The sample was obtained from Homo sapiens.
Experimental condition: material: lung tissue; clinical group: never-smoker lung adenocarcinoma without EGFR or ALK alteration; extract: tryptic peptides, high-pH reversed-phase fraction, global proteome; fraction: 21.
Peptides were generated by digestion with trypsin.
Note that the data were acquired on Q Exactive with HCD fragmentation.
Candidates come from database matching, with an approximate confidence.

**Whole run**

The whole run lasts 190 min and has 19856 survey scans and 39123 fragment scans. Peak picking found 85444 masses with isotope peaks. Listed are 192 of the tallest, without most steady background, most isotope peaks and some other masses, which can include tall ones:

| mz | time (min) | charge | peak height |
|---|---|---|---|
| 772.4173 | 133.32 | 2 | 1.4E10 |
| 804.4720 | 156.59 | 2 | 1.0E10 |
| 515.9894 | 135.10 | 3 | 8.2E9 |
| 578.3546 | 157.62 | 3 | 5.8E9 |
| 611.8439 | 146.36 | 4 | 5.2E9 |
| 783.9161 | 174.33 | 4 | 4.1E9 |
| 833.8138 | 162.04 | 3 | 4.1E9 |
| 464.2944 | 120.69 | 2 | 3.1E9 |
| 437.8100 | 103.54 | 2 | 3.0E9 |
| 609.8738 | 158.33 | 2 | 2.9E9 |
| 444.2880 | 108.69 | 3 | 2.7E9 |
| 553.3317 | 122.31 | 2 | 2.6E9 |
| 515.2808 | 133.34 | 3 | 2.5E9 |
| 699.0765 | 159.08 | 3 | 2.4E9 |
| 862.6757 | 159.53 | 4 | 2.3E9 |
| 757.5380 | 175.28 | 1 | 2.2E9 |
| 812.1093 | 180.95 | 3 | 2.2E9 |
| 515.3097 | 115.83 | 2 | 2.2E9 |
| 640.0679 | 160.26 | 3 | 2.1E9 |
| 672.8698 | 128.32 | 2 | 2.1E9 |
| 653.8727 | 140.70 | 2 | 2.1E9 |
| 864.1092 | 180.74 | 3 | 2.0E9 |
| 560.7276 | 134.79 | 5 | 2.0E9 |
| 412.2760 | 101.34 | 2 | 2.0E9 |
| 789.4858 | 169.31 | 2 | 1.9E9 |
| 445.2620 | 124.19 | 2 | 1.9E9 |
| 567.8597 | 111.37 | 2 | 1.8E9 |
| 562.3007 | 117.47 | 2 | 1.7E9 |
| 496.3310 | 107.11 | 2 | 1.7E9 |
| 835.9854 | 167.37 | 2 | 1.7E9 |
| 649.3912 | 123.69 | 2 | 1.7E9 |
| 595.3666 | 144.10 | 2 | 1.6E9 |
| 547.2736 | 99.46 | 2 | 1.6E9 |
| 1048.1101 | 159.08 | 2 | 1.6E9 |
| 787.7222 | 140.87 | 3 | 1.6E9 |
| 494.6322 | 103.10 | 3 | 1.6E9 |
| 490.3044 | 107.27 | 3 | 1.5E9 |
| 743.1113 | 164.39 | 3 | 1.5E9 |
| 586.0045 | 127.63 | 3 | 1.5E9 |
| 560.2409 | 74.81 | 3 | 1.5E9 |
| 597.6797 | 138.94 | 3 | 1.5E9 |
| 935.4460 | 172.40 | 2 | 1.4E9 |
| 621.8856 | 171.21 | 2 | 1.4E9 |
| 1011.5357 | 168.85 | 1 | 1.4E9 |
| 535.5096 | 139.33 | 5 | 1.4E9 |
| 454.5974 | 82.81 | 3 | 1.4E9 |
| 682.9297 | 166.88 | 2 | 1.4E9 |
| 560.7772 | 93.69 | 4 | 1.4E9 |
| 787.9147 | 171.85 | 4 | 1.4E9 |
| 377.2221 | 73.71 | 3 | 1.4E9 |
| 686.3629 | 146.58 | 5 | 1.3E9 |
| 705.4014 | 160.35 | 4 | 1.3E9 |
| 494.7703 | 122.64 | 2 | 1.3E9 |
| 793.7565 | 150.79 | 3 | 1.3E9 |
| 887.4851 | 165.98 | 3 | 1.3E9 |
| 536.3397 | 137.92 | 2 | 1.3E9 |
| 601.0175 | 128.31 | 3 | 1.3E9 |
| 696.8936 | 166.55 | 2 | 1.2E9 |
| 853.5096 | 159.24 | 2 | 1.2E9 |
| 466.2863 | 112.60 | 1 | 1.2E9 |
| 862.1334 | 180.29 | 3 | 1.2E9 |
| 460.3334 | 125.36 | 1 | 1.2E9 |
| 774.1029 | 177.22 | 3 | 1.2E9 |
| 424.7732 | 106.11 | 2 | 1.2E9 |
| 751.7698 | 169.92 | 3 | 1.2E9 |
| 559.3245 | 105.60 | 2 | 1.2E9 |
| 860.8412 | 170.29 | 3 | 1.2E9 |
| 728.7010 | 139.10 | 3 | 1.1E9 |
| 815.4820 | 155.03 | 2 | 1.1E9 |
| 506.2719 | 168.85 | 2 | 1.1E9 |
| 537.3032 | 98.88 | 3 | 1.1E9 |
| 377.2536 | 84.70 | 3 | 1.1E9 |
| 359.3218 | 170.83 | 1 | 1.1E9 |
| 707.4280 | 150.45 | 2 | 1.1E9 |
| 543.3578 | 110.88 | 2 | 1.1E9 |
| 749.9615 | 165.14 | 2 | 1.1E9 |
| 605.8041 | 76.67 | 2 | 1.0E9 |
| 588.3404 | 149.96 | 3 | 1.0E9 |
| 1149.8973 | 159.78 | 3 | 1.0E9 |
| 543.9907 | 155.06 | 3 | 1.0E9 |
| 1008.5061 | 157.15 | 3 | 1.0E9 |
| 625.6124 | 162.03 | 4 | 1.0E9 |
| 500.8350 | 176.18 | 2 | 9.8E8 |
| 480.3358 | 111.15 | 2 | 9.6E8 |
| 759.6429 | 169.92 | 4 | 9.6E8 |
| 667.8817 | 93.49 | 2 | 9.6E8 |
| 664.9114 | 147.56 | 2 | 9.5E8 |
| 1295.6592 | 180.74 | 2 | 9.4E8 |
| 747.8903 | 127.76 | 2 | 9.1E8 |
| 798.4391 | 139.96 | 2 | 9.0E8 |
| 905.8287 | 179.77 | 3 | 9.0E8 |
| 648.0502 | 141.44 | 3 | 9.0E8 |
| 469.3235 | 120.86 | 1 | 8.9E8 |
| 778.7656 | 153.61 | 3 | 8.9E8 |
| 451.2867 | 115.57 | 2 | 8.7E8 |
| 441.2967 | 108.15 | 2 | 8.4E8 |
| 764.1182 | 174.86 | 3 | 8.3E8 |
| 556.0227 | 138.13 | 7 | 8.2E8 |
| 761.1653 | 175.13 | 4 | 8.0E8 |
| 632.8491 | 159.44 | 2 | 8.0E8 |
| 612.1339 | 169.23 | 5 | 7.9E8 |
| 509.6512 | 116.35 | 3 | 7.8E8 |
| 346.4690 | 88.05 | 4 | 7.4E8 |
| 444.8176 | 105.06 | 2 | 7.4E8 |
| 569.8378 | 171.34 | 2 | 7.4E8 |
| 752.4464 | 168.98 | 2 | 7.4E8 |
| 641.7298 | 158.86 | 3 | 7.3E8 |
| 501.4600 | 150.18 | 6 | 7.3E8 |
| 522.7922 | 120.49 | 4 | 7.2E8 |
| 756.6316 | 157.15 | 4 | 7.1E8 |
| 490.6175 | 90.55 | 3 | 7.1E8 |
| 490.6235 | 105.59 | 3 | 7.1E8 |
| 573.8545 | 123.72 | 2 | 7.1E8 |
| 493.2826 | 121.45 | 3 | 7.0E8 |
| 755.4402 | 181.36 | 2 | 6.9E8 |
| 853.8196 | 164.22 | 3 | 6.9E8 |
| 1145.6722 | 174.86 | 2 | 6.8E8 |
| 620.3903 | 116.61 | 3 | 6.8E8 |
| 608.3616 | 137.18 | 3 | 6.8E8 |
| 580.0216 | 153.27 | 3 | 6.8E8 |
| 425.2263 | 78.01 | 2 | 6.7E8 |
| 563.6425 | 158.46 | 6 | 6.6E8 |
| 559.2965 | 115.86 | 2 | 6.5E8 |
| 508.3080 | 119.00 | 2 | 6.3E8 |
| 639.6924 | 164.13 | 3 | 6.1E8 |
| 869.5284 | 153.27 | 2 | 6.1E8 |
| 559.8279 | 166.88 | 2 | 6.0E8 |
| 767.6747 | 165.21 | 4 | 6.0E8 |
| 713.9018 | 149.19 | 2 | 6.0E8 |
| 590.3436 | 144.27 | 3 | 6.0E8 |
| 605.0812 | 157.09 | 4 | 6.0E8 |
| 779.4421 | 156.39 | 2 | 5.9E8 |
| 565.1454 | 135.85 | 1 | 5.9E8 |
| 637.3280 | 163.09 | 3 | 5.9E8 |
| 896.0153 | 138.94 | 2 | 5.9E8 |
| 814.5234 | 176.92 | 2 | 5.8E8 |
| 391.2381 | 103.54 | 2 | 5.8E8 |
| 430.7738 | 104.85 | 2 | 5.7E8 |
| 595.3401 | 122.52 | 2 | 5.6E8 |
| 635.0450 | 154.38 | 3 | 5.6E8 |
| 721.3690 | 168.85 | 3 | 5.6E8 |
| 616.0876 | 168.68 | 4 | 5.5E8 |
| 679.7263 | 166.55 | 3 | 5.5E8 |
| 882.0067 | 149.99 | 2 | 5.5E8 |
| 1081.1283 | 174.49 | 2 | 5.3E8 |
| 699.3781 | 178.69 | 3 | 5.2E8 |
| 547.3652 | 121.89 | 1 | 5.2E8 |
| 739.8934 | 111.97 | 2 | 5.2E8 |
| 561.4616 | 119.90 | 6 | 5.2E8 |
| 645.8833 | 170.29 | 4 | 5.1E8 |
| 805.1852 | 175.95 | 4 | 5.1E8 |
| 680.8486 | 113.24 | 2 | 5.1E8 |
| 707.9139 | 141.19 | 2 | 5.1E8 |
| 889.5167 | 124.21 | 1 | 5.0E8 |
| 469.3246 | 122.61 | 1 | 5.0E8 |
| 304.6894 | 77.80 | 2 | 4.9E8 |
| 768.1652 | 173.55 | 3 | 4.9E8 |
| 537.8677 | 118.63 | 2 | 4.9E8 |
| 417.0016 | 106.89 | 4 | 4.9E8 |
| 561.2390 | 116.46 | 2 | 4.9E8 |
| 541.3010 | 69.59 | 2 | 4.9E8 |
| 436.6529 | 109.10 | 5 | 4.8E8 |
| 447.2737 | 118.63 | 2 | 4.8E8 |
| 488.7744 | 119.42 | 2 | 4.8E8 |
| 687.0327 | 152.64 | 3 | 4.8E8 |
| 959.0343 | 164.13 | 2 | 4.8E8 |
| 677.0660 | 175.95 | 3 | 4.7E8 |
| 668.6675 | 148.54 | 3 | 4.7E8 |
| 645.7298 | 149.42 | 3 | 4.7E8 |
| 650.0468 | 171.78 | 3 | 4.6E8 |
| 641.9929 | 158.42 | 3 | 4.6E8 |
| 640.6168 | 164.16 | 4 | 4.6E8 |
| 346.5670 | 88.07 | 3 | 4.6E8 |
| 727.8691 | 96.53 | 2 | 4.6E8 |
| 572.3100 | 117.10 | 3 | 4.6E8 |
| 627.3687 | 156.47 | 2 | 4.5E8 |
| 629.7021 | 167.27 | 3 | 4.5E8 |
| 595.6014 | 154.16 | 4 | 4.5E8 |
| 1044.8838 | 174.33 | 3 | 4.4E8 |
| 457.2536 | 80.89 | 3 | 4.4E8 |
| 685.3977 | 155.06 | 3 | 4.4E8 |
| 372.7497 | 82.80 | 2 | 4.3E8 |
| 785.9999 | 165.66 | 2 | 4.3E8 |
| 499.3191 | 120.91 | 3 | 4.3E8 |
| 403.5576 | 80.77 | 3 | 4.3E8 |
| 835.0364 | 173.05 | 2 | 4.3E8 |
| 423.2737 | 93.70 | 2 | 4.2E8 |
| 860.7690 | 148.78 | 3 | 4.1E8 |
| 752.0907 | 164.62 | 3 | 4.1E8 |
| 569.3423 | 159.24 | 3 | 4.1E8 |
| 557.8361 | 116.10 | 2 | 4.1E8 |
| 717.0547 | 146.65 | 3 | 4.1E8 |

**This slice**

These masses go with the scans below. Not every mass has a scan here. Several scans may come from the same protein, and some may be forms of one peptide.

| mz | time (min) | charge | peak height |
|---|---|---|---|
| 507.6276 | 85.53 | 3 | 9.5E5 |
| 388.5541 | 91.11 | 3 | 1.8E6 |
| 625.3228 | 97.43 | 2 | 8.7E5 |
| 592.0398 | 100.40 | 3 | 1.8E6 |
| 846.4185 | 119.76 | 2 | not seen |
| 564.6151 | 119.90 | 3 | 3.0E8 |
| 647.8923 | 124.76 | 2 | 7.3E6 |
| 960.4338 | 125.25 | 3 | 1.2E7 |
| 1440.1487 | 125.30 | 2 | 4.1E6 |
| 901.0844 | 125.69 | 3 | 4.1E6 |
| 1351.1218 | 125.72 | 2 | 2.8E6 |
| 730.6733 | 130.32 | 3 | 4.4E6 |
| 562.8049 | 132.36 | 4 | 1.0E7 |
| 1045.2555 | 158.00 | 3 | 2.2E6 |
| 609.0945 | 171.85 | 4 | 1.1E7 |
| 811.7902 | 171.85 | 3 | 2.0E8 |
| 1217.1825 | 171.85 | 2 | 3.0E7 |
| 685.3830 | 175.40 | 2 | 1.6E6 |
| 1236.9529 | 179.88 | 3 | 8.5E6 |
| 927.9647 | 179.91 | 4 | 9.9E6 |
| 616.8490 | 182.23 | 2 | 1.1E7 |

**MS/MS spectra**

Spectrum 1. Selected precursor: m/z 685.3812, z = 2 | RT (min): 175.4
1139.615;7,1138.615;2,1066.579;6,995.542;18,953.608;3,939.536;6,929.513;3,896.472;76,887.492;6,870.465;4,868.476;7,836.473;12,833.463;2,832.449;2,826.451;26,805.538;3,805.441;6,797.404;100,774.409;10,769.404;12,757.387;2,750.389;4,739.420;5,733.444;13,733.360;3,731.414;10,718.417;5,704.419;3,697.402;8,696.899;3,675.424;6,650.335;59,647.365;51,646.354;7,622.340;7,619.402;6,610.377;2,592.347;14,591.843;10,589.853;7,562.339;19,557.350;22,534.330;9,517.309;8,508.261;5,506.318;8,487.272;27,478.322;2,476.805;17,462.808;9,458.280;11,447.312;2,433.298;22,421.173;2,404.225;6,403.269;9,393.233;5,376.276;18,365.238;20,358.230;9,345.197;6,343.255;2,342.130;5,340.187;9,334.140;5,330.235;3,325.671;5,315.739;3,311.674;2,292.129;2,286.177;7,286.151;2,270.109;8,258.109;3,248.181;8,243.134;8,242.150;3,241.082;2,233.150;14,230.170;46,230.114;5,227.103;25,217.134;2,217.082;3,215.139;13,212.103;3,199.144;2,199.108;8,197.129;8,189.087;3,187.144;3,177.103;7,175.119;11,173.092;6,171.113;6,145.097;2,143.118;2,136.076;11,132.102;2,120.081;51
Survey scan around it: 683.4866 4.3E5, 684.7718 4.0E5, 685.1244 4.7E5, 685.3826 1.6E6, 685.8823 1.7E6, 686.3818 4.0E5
Labelled peaks: y1 (132.102) | y2 (233.150) | b1 (358.230) | b2 (487.272) | b3 (650.335) | b4 (797.404) | b5 (896.472) | b6 (995.542) | b7 (1066.579) | y2-H2O (215.139) | y3-H2O (286.177) | a1 (330.235) | a3 (622.340) | a4 (769.404) | a5 (868.476) | int(VAA) (242.150) | imm F (120.081) | imm Y (136.076) | intact tag (230.170)
Rank 1: (+229.16)-QEYFVVAATL
Estimated confidence: 0.99

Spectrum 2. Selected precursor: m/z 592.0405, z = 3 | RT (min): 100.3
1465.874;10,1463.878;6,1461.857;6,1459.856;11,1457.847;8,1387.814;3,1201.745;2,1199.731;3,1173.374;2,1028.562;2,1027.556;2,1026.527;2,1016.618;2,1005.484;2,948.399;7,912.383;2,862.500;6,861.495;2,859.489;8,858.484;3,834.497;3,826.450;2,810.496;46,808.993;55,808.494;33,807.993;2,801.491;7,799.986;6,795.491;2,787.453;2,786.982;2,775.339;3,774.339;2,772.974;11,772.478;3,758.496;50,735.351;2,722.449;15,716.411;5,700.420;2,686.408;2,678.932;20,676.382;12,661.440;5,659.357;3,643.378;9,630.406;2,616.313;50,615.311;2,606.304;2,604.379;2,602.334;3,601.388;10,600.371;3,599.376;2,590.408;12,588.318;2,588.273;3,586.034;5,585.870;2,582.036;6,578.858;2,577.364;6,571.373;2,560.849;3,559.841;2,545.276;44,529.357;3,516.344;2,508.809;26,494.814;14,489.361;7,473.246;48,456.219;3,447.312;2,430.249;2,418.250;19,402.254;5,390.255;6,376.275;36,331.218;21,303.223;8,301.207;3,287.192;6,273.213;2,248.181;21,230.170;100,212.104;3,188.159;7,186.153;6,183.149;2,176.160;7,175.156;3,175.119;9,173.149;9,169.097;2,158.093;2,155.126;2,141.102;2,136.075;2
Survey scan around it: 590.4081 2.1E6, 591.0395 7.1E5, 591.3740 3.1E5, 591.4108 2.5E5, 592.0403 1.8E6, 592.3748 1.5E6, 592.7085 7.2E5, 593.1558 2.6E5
Labelled peaks: y1 (376.275) | y2 (489.361) | y3 (590.408) | y4 (661.440) | y5 (758.496) | y8(2+) (630.406) | y9(2+) (678.932) | y10(2+) (722.449) | b1 (331.218) | b2 (418.250) | b4 (602.334) | b5 (659.357) | b6 (1016.618) | b6(2+) (508.809) | b9(2+) (643.378) | y3-NH3(2+) (287.192) | a1 (303.223) | a2 (390.255) | parent-H2O(3+) (586.034) | intact tag (230.170)
Rank 1: (+229.16)-TSPSGK(+229.16)PATLK(+229.16)
Estimated confidence: 0.99
Probably co-isolated: (+229.16)-AEDAPLSSGEDPNSR/3 at m/z 591.95, with y1 (175.119) | b2 (430.249) | y4 (473.246) | b3 (545.276) | y5 (588.273) | b4 (616.313) | y7 (774.339) | b6 (826.450) | y9 (948.399)

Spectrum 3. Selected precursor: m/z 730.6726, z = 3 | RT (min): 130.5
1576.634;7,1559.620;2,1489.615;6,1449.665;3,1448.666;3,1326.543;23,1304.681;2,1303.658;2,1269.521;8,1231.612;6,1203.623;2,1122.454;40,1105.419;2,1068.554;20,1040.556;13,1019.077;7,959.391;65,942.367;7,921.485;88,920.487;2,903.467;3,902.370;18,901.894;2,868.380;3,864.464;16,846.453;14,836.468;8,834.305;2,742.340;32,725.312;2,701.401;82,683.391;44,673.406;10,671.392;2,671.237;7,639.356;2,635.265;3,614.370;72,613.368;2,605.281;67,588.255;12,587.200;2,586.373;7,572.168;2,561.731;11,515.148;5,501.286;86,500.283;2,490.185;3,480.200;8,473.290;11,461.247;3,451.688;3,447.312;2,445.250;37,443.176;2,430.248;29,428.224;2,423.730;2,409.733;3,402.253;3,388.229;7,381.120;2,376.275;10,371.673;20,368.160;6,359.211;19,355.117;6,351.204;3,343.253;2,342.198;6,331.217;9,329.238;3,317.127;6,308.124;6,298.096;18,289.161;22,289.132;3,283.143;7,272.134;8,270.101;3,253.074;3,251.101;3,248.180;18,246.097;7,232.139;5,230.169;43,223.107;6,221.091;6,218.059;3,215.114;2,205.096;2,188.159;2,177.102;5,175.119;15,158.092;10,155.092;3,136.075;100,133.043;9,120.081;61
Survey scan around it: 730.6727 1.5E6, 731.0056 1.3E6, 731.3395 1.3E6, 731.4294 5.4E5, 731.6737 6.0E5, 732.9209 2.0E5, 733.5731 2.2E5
Labelled peaks: y1 (175.119) | y2 (232.139) | y3 (289.161) | y4 (388.229) | y5 (445.250) | y6 (605.281) | y7 (742.340) | y7(2+) (371.673) | y8 (902.370) | y8(2+) (451.688) | y9 (959.391) | y9(2+) (480.200) | y10 (1122.454) | y10(2+) (561.731) | y11 (1269.521) | y11(2+) (635.265) | y12 (1326.543) | y13 (1489.615) | y14 (1576.634) | b1 (359.211) | b2 (430.248) | b3 (501.286) | b4 (614.370) | b5 (701.401) | b6 (864.464) | b7 (921.485) | b8 (1068.554) | b9 (1231.612) | b11 (1448.666) | b14(2+) (901.894) | y1-NH3 (158.092) | y2-NH3 (215.114) | y3-NH3 (272.134) | y5-NH3 (428.224) | y6-NH3 (588.255) | y7-NH3 (725.312) | y8-NH3(2+) (443.176) | y9-NH3 (942.367) | y10-NH3 (1105.419) | y14-NH3 (1559.620) | b5-H2O (683.391) | b6-H2O (846.453) | b7-H2O (903.467) | a1 (331.217) | a2 (402.253) | a3 (473.290) | a4 (586.373) | a5 (673.406) | a6 (836.468) | a8 (1040.556) | a9 (1203.623) | int(GF-CO) (177.102) | int(GF) (205.096) | int(GC(+57.02)) (218.059) | int(YG) (221.091) | int(SY-CO) (223.107) | int(SY) (251.101) | int(C(+57.02)H-CO) (270.101) | int(C(+57.02)H) (298.096) | int(SYG) (308.124) | int(C(+57.02)GV) (317.127) | int(GC(+57.02)H) (355.117) | int(YGF) (368.160) | int(YGC(+57.02)) (381.120) | int(GC(+57.02)HC(+57.02)) (515.148) | imm F (120.081) | imm C(cam) (133.043) | imm Y (136.075) | intact tag (230.169) | b11 13C (1449.665)
Rank 1: (+229.16)-EAALSYGFYGC(+57.02)HC(+57.02)GVGGR
Estimated confidence: 0.99

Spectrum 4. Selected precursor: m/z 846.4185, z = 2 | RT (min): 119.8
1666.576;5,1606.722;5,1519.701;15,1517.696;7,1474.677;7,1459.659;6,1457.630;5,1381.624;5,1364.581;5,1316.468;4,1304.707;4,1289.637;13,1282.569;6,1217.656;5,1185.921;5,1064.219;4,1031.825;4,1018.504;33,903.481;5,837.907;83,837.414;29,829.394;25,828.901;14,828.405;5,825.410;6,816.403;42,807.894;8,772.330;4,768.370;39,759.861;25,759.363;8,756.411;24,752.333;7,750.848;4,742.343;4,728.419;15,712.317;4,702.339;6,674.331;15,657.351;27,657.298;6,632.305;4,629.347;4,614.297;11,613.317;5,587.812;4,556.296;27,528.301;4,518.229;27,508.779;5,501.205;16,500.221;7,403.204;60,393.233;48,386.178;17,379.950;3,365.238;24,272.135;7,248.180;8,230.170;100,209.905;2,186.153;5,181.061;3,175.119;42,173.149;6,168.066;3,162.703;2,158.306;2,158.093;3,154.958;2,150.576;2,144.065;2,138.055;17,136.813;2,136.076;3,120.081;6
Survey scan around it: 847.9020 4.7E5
Labelled peaks: y1 (175.119) | y3 (403.204) | y4 (518.229) | y5 (674.331) | b1 (393.233) | b2 (556.296) | b4 (756.411) | b5 (903.481) | b6 (1018.504) | b7(2+) (587.812) | b8 (1289.637) | b9(2+) (702.339) | b10(2+) (759.363) | y1-NH3 (158.093) | y2-NH3 (272.135) | y3-NH3 (386.178) | y4-H2O (500.221) | y4-NH3 (501.205) | y6-NH3 (772.330) | y10-NH3 (1282.569) | b10-NH3(2+) (750.848) | a1 (365.238) | a2 (528.301) | a3 (629.347) | a4 (728.419) | parent-H2O(2+) (837.414) | parent-NH3(2+) (837.907) | imm F (120.081) | imm Y (136.076) | intact tag (230.170)
Rank 1: (+229.16)-YYTVFDRDNNR
Estimated confidence: 0.99

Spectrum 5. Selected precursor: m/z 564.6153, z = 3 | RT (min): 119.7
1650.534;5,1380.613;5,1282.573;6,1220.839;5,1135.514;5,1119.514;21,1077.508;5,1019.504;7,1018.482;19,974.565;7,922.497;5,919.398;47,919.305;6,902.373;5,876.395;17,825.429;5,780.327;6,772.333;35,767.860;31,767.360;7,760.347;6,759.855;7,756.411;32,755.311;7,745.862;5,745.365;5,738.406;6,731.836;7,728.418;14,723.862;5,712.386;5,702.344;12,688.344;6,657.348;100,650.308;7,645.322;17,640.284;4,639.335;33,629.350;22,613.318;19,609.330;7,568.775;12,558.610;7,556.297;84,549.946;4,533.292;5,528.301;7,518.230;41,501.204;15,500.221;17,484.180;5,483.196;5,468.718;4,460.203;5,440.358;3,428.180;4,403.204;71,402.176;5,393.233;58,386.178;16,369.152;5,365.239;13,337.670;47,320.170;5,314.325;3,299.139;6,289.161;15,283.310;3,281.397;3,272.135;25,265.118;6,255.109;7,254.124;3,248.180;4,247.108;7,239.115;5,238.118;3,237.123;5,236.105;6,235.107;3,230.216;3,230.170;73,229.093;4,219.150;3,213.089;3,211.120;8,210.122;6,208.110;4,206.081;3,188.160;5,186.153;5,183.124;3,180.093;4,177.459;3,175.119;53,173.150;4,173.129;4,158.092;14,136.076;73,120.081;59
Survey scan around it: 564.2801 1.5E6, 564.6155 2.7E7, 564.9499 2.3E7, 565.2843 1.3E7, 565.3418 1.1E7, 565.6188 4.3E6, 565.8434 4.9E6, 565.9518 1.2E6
Same neutral mass as scan 4, in a different charge state and at about the same time. Recurring here: that scan's b1, b2, b4, b9(2+), y1, y3 and y4.
Labelled peaks: y1 (175.119) | y2 (289.161) | y3 (403.204) | y4 (518.230) | y5(2+) (337.670) | y7(2+) (468.718) | y9(2+) (568.775) | y10(2+) (650.308) | b1 (393.233) | b2 (556.297) | b3 (657.348) | b4 (756.411) | b8(2+) (645.322) | b9(2+) (702.344) | y1-NH3 (158.092) | y2-NH3 (272.135) | y3-NH3 (386.178) | y4-H2O (500.221) | y4-NH3 (501.204) | y6-NH3 (772.333) | y7-NH3 (919.398) | y7-NH3(2+) (460.203) | y9-NH3 (1119.514) | y10-NH3 (1282.573) | b3-H2O (639.335) | b4-H2O (738.406) | a1 (365.239) | a2 (528.301) | a3 (629.350) | a4 (728.418) | parent-H2O(3+) (558.610) | int(NN) (229.093) | int(YT-CO) (237.123) | int(YT-H2O) (247.108) | int(YT) (265.118) | imm F (120.081) | imm Y (136.076) | intact tag (230.170)
Rank 1: (+229.16)-YYTVFDRDNNR
Estimated confidence: 0.99

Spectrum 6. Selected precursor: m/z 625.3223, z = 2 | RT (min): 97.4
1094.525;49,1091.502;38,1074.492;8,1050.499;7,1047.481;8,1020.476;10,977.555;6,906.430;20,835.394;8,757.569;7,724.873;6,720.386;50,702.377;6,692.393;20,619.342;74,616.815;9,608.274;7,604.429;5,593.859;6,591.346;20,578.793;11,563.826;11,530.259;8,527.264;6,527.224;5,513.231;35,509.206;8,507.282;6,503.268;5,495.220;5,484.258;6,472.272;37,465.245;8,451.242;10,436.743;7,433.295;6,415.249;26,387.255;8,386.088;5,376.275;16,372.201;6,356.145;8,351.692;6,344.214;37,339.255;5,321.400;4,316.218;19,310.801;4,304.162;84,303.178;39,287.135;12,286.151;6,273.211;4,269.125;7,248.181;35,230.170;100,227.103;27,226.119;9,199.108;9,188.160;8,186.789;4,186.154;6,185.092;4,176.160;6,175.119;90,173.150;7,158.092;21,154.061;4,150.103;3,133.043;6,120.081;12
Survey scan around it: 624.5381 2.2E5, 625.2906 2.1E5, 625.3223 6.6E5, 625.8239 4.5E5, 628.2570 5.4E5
Labelled peaks: y1 (175.119) | y2 (304.162) | y4 (530.259) | y7 (835.394) | y8 (906.430) | b1 (344.214) | b2 (415.249) | b3 (472.272) | b4 (619.342) | b5 (720.386) | y1-NH3 (158.092) | y2-H2O (286.151) | y2-NH3 (287.135) | y4-NH3 (513.231) | b5-H2O (702.377) | a1 (316.218) | a2 (387.255) | a4 (591.346) | a5 (692.393) | parent-NH3(2+) (616.815) | int(TP) (199.108) | int(PQ(+0.98)) (227.103) | int(PQ(+0.98)E) (356.145) | imm F (120.081) | intact tag (230.170)
Rank 1: (+229.16)-NAGFTPQ(+0.98)ER
Estimated confidence: 0.98

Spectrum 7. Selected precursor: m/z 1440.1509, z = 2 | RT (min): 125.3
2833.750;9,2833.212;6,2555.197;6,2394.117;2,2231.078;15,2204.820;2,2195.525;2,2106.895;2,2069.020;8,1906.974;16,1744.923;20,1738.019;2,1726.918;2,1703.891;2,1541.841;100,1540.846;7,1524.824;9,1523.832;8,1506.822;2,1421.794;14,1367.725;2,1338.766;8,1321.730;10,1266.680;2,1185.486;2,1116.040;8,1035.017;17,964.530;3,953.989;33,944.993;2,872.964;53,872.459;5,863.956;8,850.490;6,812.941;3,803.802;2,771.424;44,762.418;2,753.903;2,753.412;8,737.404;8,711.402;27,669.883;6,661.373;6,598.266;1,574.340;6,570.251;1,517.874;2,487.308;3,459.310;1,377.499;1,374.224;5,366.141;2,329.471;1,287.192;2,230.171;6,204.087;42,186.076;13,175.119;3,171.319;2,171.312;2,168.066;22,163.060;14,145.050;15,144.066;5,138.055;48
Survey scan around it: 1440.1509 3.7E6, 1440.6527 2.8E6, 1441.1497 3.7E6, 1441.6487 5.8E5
Labelled peaks: y1 (175.119) | b1 (287.192) | b2 (374.224) | b3 (487.308) | b4 (574.340) | b5 (737.404) | b6 (850.490) | b7 (964.530) | a3 (459.310) | ox HexNAc fragment (138.055) | ox HexNAc fragment (144.066) | ox HexNAc-2H2O (168.066) | ox HexNAc-H2O (186.076) | ox HexNAc (204.087) | ox HexHexNAc (366.141) | Y0(2+) (669.883) | Y1(2+) (771.424) | Y2(2+) (872.964) | Y3(2+) (953.989) | Y4(2+) (1035.017) | Y5(2+) (1116.040) | Y0 (1338.766) | Y1 (1541.841) | Y2 (1744.923) | Y3 (1906.974) | Y4 (2069.020) | Y5 (2231.078) | intact tag (230.171)
Rank 1: (+229.16)-GSLSYLN(+1540.53)VTR
Estimated confidence: 0.90

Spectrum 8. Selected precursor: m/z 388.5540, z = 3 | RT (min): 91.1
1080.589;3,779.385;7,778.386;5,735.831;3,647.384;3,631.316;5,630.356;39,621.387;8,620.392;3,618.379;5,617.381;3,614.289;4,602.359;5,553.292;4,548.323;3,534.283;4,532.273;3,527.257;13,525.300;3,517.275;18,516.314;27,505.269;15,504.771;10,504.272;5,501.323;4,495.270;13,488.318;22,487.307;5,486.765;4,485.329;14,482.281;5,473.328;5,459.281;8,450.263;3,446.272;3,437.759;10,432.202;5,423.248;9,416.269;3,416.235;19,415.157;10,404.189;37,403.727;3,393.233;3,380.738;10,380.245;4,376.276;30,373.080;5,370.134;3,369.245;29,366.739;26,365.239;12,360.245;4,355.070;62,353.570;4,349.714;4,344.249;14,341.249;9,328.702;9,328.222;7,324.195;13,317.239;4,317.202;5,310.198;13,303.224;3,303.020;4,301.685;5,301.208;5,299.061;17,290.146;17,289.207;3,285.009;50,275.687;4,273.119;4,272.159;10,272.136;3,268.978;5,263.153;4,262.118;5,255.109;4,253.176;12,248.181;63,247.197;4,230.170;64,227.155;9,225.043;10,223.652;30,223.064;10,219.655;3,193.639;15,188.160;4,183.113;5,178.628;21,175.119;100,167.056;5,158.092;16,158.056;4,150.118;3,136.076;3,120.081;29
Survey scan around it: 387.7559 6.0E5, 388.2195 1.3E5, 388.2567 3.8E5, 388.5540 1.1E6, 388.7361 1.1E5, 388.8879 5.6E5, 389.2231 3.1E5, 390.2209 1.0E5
Labelled peaks: y1 (175.119) | y2 (290.146) | y3 (404.189) | y4 (517.275) | y5 (631.316) | y6 (778.386) | b1(2+) (193.639) | b3 (647.384) | b3(2+) (324.195) | b4(2+) (380.738) | b5(2+) (437.759) | b6(2+) (495.270) | y1-NH3 (158.092) | y2-H2O (272.136) | y2-NH3 (273.119) | y5-NH3 (614.289) | b2-NH3 (516.314) | b3-NH3 (630.356) | imm F (120.081) | intact tag (230.170)
Rank 1: (+229.16)-RFNINDR
Estimated confidence: 0.99

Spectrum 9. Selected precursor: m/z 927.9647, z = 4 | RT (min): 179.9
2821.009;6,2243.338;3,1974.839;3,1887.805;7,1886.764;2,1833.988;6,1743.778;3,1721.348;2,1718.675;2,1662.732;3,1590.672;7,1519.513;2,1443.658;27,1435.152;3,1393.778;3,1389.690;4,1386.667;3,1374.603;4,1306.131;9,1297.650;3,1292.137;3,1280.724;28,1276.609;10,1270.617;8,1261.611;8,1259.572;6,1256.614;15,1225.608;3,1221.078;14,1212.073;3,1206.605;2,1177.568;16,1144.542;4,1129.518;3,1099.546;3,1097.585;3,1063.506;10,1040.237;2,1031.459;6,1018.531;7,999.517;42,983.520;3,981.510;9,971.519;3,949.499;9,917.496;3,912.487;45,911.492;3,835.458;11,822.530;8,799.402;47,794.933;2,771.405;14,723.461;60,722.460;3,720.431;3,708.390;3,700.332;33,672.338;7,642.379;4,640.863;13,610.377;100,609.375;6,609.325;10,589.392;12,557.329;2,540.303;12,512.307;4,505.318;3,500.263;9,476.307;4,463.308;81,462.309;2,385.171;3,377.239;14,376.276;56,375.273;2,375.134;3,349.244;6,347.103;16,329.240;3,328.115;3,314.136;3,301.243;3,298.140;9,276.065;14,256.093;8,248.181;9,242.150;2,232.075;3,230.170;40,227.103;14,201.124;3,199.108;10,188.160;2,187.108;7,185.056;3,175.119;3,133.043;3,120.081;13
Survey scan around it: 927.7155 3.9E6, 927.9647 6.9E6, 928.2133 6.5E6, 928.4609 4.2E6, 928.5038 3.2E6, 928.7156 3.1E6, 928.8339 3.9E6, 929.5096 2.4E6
Labelled peaks: y1 (376.276) | y2 (463.308) | y3 (610.377) | y4 (723.461) | y5 (822.530) | y7 (1097.585) | y19(2+) (1206.605) | b1 (377.239) | b2 (540.303) | b3 (700.332) | b4 (799.402) | b5 (912.487) | b6 (999.517) | b8 (1225.608) | b16(2+) (1063.506) | b18(2+) (1177.568) | b19(2+) (1221.078) | b20(2+) (1270.617) | b21(2+) (1306.131) | b23(2+) (1443.658) | b6-H2O (981.510) | b19-H2O(2+) (1212.073) | b20-H2O(2+) (1261.611) | b23-NH3(2+) (1435.152) | a1 (349.244) | a2 (512.307) | a3 (672.338) | a4 (771.405) | a6 (971.519) | int(SV) (187.108) | int(PE-CO) (199.108) | int(LS) (201.124) | int(PE) (227.103) | int(AC(+57.02)) (232.075) | int(C(+57.02)D) (276.065) | int(PEA) (298.140) | int(SPE) (314.136) | int(AC(+57.02)D) (347.103) | int(C(+57.02)DV) (375.134) | int(SPEA) (385.171) | imm F (120.081) | imm C(cam) (133.043) | intact tag (230.170)
Rank 1: (+229.16)-FYC(+57.02)VLSPEASEDDLNRLDSVAC(+57.02)DVLFSK(+229.16) at M+1
Estimated confidence: 0.99

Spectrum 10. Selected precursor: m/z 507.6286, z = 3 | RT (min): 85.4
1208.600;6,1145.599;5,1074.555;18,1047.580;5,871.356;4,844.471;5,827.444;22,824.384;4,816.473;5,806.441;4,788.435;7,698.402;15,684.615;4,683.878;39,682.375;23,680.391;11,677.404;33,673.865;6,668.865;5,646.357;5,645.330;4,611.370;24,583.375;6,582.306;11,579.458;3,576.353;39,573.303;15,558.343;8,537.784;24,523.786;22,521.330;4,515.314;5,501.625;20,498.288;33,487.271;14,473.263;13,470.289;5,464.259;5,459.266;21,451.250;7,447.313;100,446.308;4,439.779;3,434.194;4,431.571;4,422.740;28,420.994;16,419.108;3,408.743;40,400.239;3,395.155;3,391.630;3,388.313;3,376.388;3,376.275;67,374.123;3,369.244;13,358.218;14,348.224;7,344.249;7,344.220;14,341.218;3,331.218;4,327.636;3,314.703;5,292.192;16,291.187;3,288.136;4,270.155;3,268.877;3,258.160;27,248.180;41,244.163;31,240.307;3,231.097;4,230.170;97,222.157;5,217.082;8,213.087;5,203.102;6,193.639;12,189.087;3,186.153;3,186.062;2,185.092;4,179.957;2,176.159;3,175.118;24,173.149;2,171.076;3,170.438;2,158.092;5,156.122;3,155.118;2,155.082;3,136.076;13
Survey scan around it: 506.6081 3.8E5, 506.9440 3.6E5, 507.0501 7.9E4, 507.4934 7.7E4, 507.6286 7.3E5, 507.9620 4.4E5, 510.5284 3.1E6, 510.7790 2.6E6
Labelled peaks: y1 (376.275) | y2 (447.313) | y3 (576.353) | y4 (677.404) | y5 (806.441) | b1(2+) (193.639) | b2 (515.314) | b2(2+) (258.160) | b3(2+) (314.703) | b4(2+) (358.218) | b5 (844.471) | b5(2+) (422.740) | b6(2+) (473.263) | b7 (1074.555) | b7(2+) (537.784) | b8 (1145.599) | b8(2+) (573.303) | y3-H2O (558.343) | y5-H2O (788.435) | b2-NH3 (498.288) | b3-NH3 (611.370) | b4-NH3 (698.402) | b5-NH3 (827.444) | b6-H2O(2+) (464.259) | a5 (816.473) | parent-H2O(3+) (501.625) | int(SE-CO) (189.087) | int(ET-CO) (203.102) | int(ET-H2O) (213.087) | int(SE) (217.082) | int(ET) (231.097) | intact tag (230.170)
Rank 1: (+229.16)-REISETEAK(+229.16)
Estimated confidence: 0.99

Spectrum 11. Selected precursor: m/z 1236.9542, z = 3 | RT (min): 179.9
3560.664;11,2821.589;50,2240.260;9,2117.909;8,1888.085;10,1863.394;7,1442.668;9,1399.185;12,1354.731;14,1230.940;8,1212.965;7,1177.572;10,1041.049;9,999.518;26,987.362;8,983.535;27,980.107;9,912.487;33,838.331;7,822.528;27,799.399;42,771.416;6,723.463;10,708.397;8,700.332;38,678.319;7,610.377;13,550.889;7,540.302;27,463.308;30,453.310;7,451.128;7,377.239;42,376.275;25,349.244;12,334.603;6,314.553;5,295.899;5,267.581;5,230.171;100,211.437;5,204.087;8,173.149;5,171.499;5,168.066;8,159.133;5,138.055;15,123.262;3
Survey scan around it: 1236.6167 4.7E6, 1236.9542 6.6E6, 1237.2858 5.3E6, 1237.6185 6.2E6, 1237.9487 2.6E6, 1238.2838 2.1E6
Labelled peaks: y1 (376.275) | y2 (463.308) | y3 (610.377) | y4 (723.463) | y5 (822.528) | y10 (1354.731) | y15(2+) (983.535) | y16(2+) (1041.049) | b1 (377.239) | b2 (540.302) | b3 (700.332) | b4 (799.399) | b5 (912.487) | b6 (999.518) | b18(2+) (1177.572) | a1 (349.244) | parent-NH3(3+) (1230.940) | intact tag (230.171)
Rank 1: (+229.16)-FYC(+57.02)VLSPEASEDDLNRLDSVAC(+57.02)DVLFSK(+229.16) at M+1
Estimated confidence: 0.99

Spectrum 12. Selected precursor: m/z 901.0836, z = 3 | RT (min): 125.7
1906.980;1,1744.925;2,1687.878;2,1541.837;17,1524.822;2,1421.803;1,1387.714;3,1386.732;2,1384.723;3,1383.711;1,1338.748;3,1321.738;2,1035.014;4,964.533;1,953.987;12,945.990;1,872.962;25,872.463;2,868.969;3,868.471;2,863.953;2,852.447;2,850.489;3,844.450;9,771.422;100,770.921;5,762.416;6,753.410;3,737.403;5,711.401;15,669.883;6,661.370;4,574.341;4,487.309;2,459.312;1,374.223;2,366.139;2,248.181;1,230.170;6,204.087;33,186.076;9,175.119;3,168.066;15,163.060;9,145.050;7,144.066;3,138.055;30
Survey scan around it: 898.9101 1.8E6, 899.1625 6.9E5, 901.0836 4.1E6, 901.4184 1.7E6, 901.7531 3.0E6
Labelled peaks: y1 (175.119) | b2 (374.223) | b3 (487.309) | b4 (574.341) | b5 (737.403) | b6 (850.489) | b7 (964.533) | a3 (459.312) | ox HexNAc fragment (138.055) | ox HexNAc fragment (144.066) | ox HexNAc-2H2O (168.066) | ox HexNAc-H2O (186.076) | ox HexNAc (204.087) | ox HexHexNAc (366.139) | Y0(2+) (669.883) | Y1(2+) (771.422) | Y1+Fuc(2+) (844.450) | Y2(2+) (872.962) | Y2+Fuc(2+) (945.990) | Y3(2+) (953.987) | Y4(2+) (1035.014) | Y0 (1338.748) | Y1 (1541.837) | Y2 (1744.925) | Y3 (1906.980) | intact tag (230.170)
Rank 1: (+229.16)-GSLSYLN(+1362.48)VTR
Estimated confidence: 0.90

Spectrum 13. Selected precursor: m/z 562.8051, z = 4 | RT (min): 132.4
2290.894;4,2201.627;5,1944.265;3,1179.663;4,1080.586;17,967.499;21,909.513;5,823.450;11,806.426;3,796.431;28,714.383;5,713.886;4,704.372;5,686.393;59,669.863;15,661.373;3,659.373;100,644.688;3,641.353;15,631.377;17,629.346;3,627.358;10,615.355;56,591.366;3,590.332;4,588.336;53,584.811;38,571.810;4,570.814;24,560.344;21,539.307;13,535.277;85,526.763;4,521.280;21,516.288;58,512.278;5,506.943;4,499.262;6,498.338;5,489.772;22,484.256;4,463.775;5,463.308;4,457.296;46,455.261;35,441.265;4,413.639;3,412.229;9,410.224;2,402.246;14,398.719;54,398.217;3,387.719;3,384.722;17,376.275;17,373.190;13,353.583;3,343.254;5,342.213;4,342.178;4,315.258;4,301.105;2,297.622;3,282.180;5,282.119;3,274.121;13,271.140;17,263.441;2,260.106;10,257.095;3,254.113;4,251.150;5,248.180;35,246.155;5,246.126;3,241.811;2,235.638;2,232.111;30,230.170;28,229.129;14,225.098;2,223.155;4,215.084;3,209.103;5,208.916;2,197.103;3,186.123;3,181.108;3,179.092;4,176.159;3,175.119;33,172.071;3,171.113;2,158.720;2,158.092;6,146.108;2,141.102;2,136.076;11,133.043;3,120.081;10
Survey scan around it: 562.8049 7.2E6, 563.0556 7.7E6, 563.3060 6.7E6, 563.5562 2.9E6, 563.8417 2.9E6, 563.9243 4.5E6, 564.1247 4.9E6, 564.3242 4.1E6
Labelled peaks: y1 (175.119) | y2 (246.155) | y4 (402.246) | y5 (516.288) | y6 (615.355) | y7 (686.393) | y8 (823.450) | y8(2+) (412.229) | y10 (967.499) | y10(2+) (484.256) | y11 (1080.586) | y12 (1179.663) | y12(2+) (590.332) | b1 (343.254) | b2 (457.296) | b3 (588.336) | b4 (659.373) | b5 (796.431) | b5(2+) (398.719) | b6 (909.513) | b6(2+) (455.261) | b7(2+) (535.277) | b8(2+) (584.811) | b9(2+) (641.353) | b10(2+) (669.863) | y1-NH3 (158.092) | y2-NH3 (229.129) | y5-NH3 (499.262) | y8-NH3 (806.426) | b7-NH3(2+) (526.763) | b11-H2O(2+) (704.372) | a1 (315.258) | a3 (560.344) | a4 (631.377) | int(IG) (171.113) | int(NG) (172.071) | int(AH-CO) (181.108) | int(SH-CO) (197.103) | int(AH) (209.103) | int(HL-CO) (223.155) | int(SH) (225.098) | int(C(+57.02)V-CO) (232.111) | int(LC(+57.02)-CO) (246.126) | int(HL) (251.150) | int(C(+57.02)V) (260.106) | int(VNG) (271.140) | int(LC(+57.02)) (274.121) | int(GSH) (282.119) | int(AVNG) (342.178) | int(LC(+57.02)V) (373.190) | imm C(cam) (133.043) | intact tag (230.170)
Rank 1: (+229.16)-INMAHLC(+57.02)VIGSHAVNGVAR
Estimated confidence: 0.99

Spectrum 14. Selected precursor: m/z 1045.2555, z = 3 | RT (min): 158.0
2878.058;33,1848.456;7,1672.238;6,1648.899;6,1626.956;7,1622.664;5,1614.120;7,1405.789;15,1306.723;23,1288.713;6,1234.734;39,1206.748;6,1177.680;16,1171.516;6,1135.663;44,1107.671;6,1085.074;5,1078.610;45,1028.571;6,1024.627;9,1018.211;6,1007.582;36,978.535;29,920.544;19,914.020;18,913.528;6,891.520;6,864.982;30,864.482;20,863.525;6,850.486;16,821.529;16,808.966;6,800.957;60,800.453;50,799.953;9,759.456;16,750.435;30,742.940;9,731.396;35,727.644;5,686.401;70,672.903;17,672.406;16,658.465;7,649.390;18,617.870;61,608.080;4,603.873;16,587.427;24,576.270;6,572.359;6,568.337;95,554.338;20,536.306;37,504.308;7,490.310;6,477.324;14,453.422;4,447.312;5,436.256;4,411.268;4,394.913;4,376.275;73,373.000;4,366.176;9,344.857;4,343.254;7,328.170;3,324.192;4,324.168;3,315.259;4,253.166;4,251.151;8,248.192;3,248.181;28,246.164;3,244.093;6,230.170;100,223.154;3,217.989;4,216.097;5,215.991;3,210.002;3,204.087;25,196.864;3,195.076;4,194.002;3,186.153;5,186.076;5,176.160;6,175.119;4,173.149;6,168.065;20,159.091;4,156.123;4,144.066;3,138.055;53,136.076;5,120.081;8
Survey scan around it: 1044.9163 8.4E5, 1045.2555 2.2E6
Labelled peaks: y1 (376.275) | y2 (536.306) | y3 (649.390) | y4 (750.435) | y5 (863.525) | y6 (920.544) | y7 (1007.582) | y8 (1078.610) | y9 (1177.680) | y10 (1306.723) | y11 (1405.789) | b1 (587.427) | b2 (658.465) | b3 (821.529) | b3(2+) (411.268) | b4(2+) (504.308) | b5 (1135.663) | b5(2+) (568.337) | b6 (1234.734) | b6(2+) (617.870) | b7(2+) (686.401) | b8(2+) (742.940) | b9(2+) (800.453) | b10(2+) (864.482) | b11(2+) (914.020) | b12(2+) (978.535) | y10-H2O (1288.713) | a5 (1107.671) | int(ASG) (216.097) | int(HL-CO) (223.154) | int(DQ) (244.093) | int(HL) (251.151) | int(HLD) (366.176) | imm Y (136.076) | imm W (159.091) | intact tag (230.170) | b9(2+) 13C (800.957) | b10(2+) 13C (864.982)
Rank 1: (+229.16)-K(+229.16)AYWQVHLDQVEVASGLTLC(+57.02)K(+229.16) at M+1
Estimated confidence: 0.99

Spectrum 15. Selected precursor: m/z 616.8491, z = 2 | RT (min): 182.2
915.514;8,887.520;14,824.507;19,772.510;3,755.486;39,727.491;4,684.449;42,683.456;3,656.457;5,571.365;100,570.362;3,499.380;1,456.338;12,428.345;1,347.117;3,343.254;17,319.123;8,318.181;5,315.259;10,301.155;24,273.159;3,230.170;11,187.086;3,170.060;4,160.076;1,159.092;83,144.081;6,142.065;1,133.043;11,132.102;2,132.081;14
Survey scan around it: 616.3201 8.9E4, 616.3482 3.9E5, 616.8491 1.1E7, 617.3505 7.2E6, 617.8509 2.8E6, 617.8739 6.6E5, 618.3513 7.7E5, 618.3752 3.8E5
Labelled peaks: y1 (132.102) | y2 (318.181) | b1 (343.254) | b2 (456.338) | b3 (571.365) | b4 (684.449) | b5 (755.486) | b6 (915.514) | a1 (315.259) | a2 (428.345) | a4 (656.457) | a5 (727.491) | a6 (887.520) | int(C(+57.02)W-CO) (319.123) | int(C(+57.02)W) (347.117) | imm C(cam) (133.043) | imm W (159.092) | intact tag (230.170)
Rank 1: (+229.16)-LLDIAC(+57.02)WI
Estimated confidence: 0.99

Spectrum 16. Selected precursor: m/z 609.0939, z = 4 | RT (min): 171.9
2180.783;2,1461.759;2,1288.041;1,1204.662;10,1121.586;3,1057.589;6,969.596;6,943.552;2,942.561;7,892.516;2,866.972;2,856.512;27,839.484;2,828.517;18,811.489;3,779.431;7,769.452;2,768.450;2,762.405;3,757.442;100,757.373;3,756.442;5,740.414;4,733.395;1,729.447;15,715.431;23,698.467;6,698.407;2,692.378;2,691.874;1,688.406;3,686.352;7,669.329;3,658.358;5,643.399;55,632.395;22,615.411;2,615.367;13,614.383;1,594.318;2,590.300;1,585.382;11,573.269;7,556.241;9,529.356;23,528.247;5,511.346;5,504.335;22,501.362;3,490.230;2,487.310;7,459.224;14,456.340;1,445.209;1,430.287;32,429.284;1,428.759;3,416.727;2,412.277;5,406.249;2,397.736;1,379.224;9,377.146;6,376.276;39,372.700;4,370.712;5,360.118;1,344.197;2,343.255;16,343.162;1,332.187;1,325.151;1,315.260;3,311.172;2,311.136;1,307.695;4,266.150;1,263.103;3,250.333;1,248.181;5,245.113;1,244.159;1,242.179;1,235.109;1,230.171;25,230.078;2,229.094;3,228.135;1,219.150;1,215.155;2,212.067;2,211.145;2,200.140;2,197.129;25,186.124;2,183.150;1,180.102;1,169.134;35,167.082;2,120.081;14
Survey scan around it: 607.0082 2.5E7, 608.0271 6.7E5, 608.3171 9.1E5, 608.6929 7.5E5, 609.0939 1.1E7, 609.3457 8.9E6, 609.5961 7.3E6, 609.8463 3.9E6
Labelled peaks: y1 (376.276) | y2 (504.335) | y3 (632.395) | y4 (779.431) | y5 (892.516) | y7 (1121.586) | b1 (343.255) | b2 (430.287) | b3 (529.356) | b4 (643.399) | b5 (757.442) | b6 (856.512) | b7 (969.596) | y2-NH3 (487.310) | y2-NH3(2+) (244.159) | y3-H2O (614.383) | y3-NH3 (615.367) | y4-CH4SO (715.431) | y4-NH3 (762.405) | y6-CH4SO (942.561) | y7-CH4SO (1057.589) | y8-CH4SO (1204.662) | b2-H2O (412.277) | b3-H2O (511.346) | b5-NH3 (740.414) | b6-NH3 (839.484) | a1 (315.260) | a3 (501.362) | a5 (729.447) | a6 (828.517) | int(PV-CO) (169.134) | int(LP-CO) (183.150) | int(PV) (197.129) | int(NL-CO) (200.140) | int(LP) (211.145) | int(NL) (228.135) | int(NN) (229.094) | int(DN) (230.078) | int(FD-CO) (235.109) | int(FD) (263.103) | int(DNL) (343.162) | int(PVF) (344.197) | int(FDN) (377.146) | int(PVFD) (459.224) | int(FDNL) (490.230) | int(PVFDN) (573.269) | int(PVFDNL) (686.352) | imm F (120.081) | intact tag (230.171)
Rank 1: (+229.16)-ISVNNVLPVFDNLM(+15.99)QQK(+229.16)
Estimated confidence: 0.99

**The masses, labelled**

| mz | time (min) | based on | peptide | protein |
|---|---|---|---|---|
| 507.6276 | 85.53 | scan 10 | (+229.16)-REISETEAK(+229.16) | TFE3 |
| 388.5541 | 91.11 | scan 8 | (+229.16)-RFNINDR | TFE3 (or a close relative) |
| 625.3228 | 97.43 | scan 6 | (+229.16)-NAGFTPQ(+0.98)ER | APEX1 |
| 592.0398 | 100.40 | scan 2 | (+229.16)-TSPSGK(+229.16)PATLK(+229.16) | APEX1 |
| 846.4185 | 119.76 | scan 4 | (+229.16)-YYTVFDRDNNR | CTSD |
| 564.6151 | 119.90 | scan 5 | (+229.16)-YYTVFDRDNNR | CTSD |
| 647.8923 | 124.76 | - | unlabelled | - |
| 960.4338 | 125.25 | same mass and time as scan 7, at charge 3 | (+229.16)-GSLSYLN(+1540.53)VTR | CTSD |
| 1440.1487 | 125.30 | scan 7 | (+229.16)-GSLSYLN(+1540.53)VTR | CTSD |
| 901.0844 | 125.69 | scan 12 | (+229.16)-GSLSYLN(+1362.48)VTR | CTSD |
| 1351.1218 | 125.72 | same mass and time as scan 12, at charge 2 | (+229.16)-GSLSYLN(+1362.48)VTR | CTSD |
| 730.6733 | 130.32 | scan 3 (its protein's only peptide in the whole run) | (+229.16)-EAALSYGFYGC(+57.02)HC(+57.02)GVGGR | PLA2G2A (rests on one peptide) |
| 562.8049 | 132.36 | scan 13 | (+229.16)-INMAHLC(+57.02)VIGSHAVNGVAR | PYGB |
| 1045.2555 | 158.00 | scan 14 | (+229.16)-K(+229.16)AYWQVHLDQVEVASGLTLC(+57.02)K(+229.16) at M+1 | CTSD |
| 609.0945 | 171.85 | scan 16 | (+229.16)-ISVNNVLPVFDNLM(+15.99)QQK(+229.16) | CTSD |
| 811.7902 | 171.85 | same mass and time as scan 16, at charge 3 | (+229.16)-ISVNNVLPVFDNLM(+15.99)QQK(+229.16) | CTSD |
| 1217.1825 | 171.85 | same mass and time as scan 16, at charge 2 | (+229.16)-ISVNNVLPVFDNLM(+15.99)QQK(+229.16) | CTSD |
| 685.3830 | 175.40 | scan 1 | (+229.16)-QEYFVVAATL | PYGB (or a close relative) |
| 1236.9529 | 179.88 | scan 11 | (+229.16)-FYC(+57.02)VLSPEASEDDLNRLDSVAC(+57.02)DVLFSK(+229.16) at M+1 | UBR4 |
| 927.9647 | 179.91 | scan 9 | (+229.16)-FYC(+57.02)VLSPEASEDDLNRLDSVAC(+57.02)DVLFSK(+229.16) at M+1 | UBR4 |
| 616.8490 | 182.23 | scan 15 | (+229.16)-LLDIAC(+57.02)WI | CTSD |

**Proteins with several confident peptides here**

- Scans 1 and 13: 2 peptides of Glycogen phosphorylase, brain form (PYGB, P11216). These scans cover residues 296-305 and 440-458 of its 843 residues. 1 of the peptides could also come from a close relative.
- Scans 2 and 6: 2 peptides of DNA repair nuclease/redox regulator APEX1 (APEX1, P27695). These scans cover residues 53-63 and 229-237 of its 318 residues.
- Scans 4, 5, 7, 12, 14, 15 and 16: 5 peptides of Cathepsin D (CTSD, P07339). These scans cover residues 112-119, 206-222, 257-287 and 393-403 of its 412 residues.
- Scans 8 and 10: 2 peptides of Transcription factor E3 (TFE3, P19532). These scans cover residues 331-339 and 359-365 of its 575 residues. 1 of the peptides could also come from a close relative.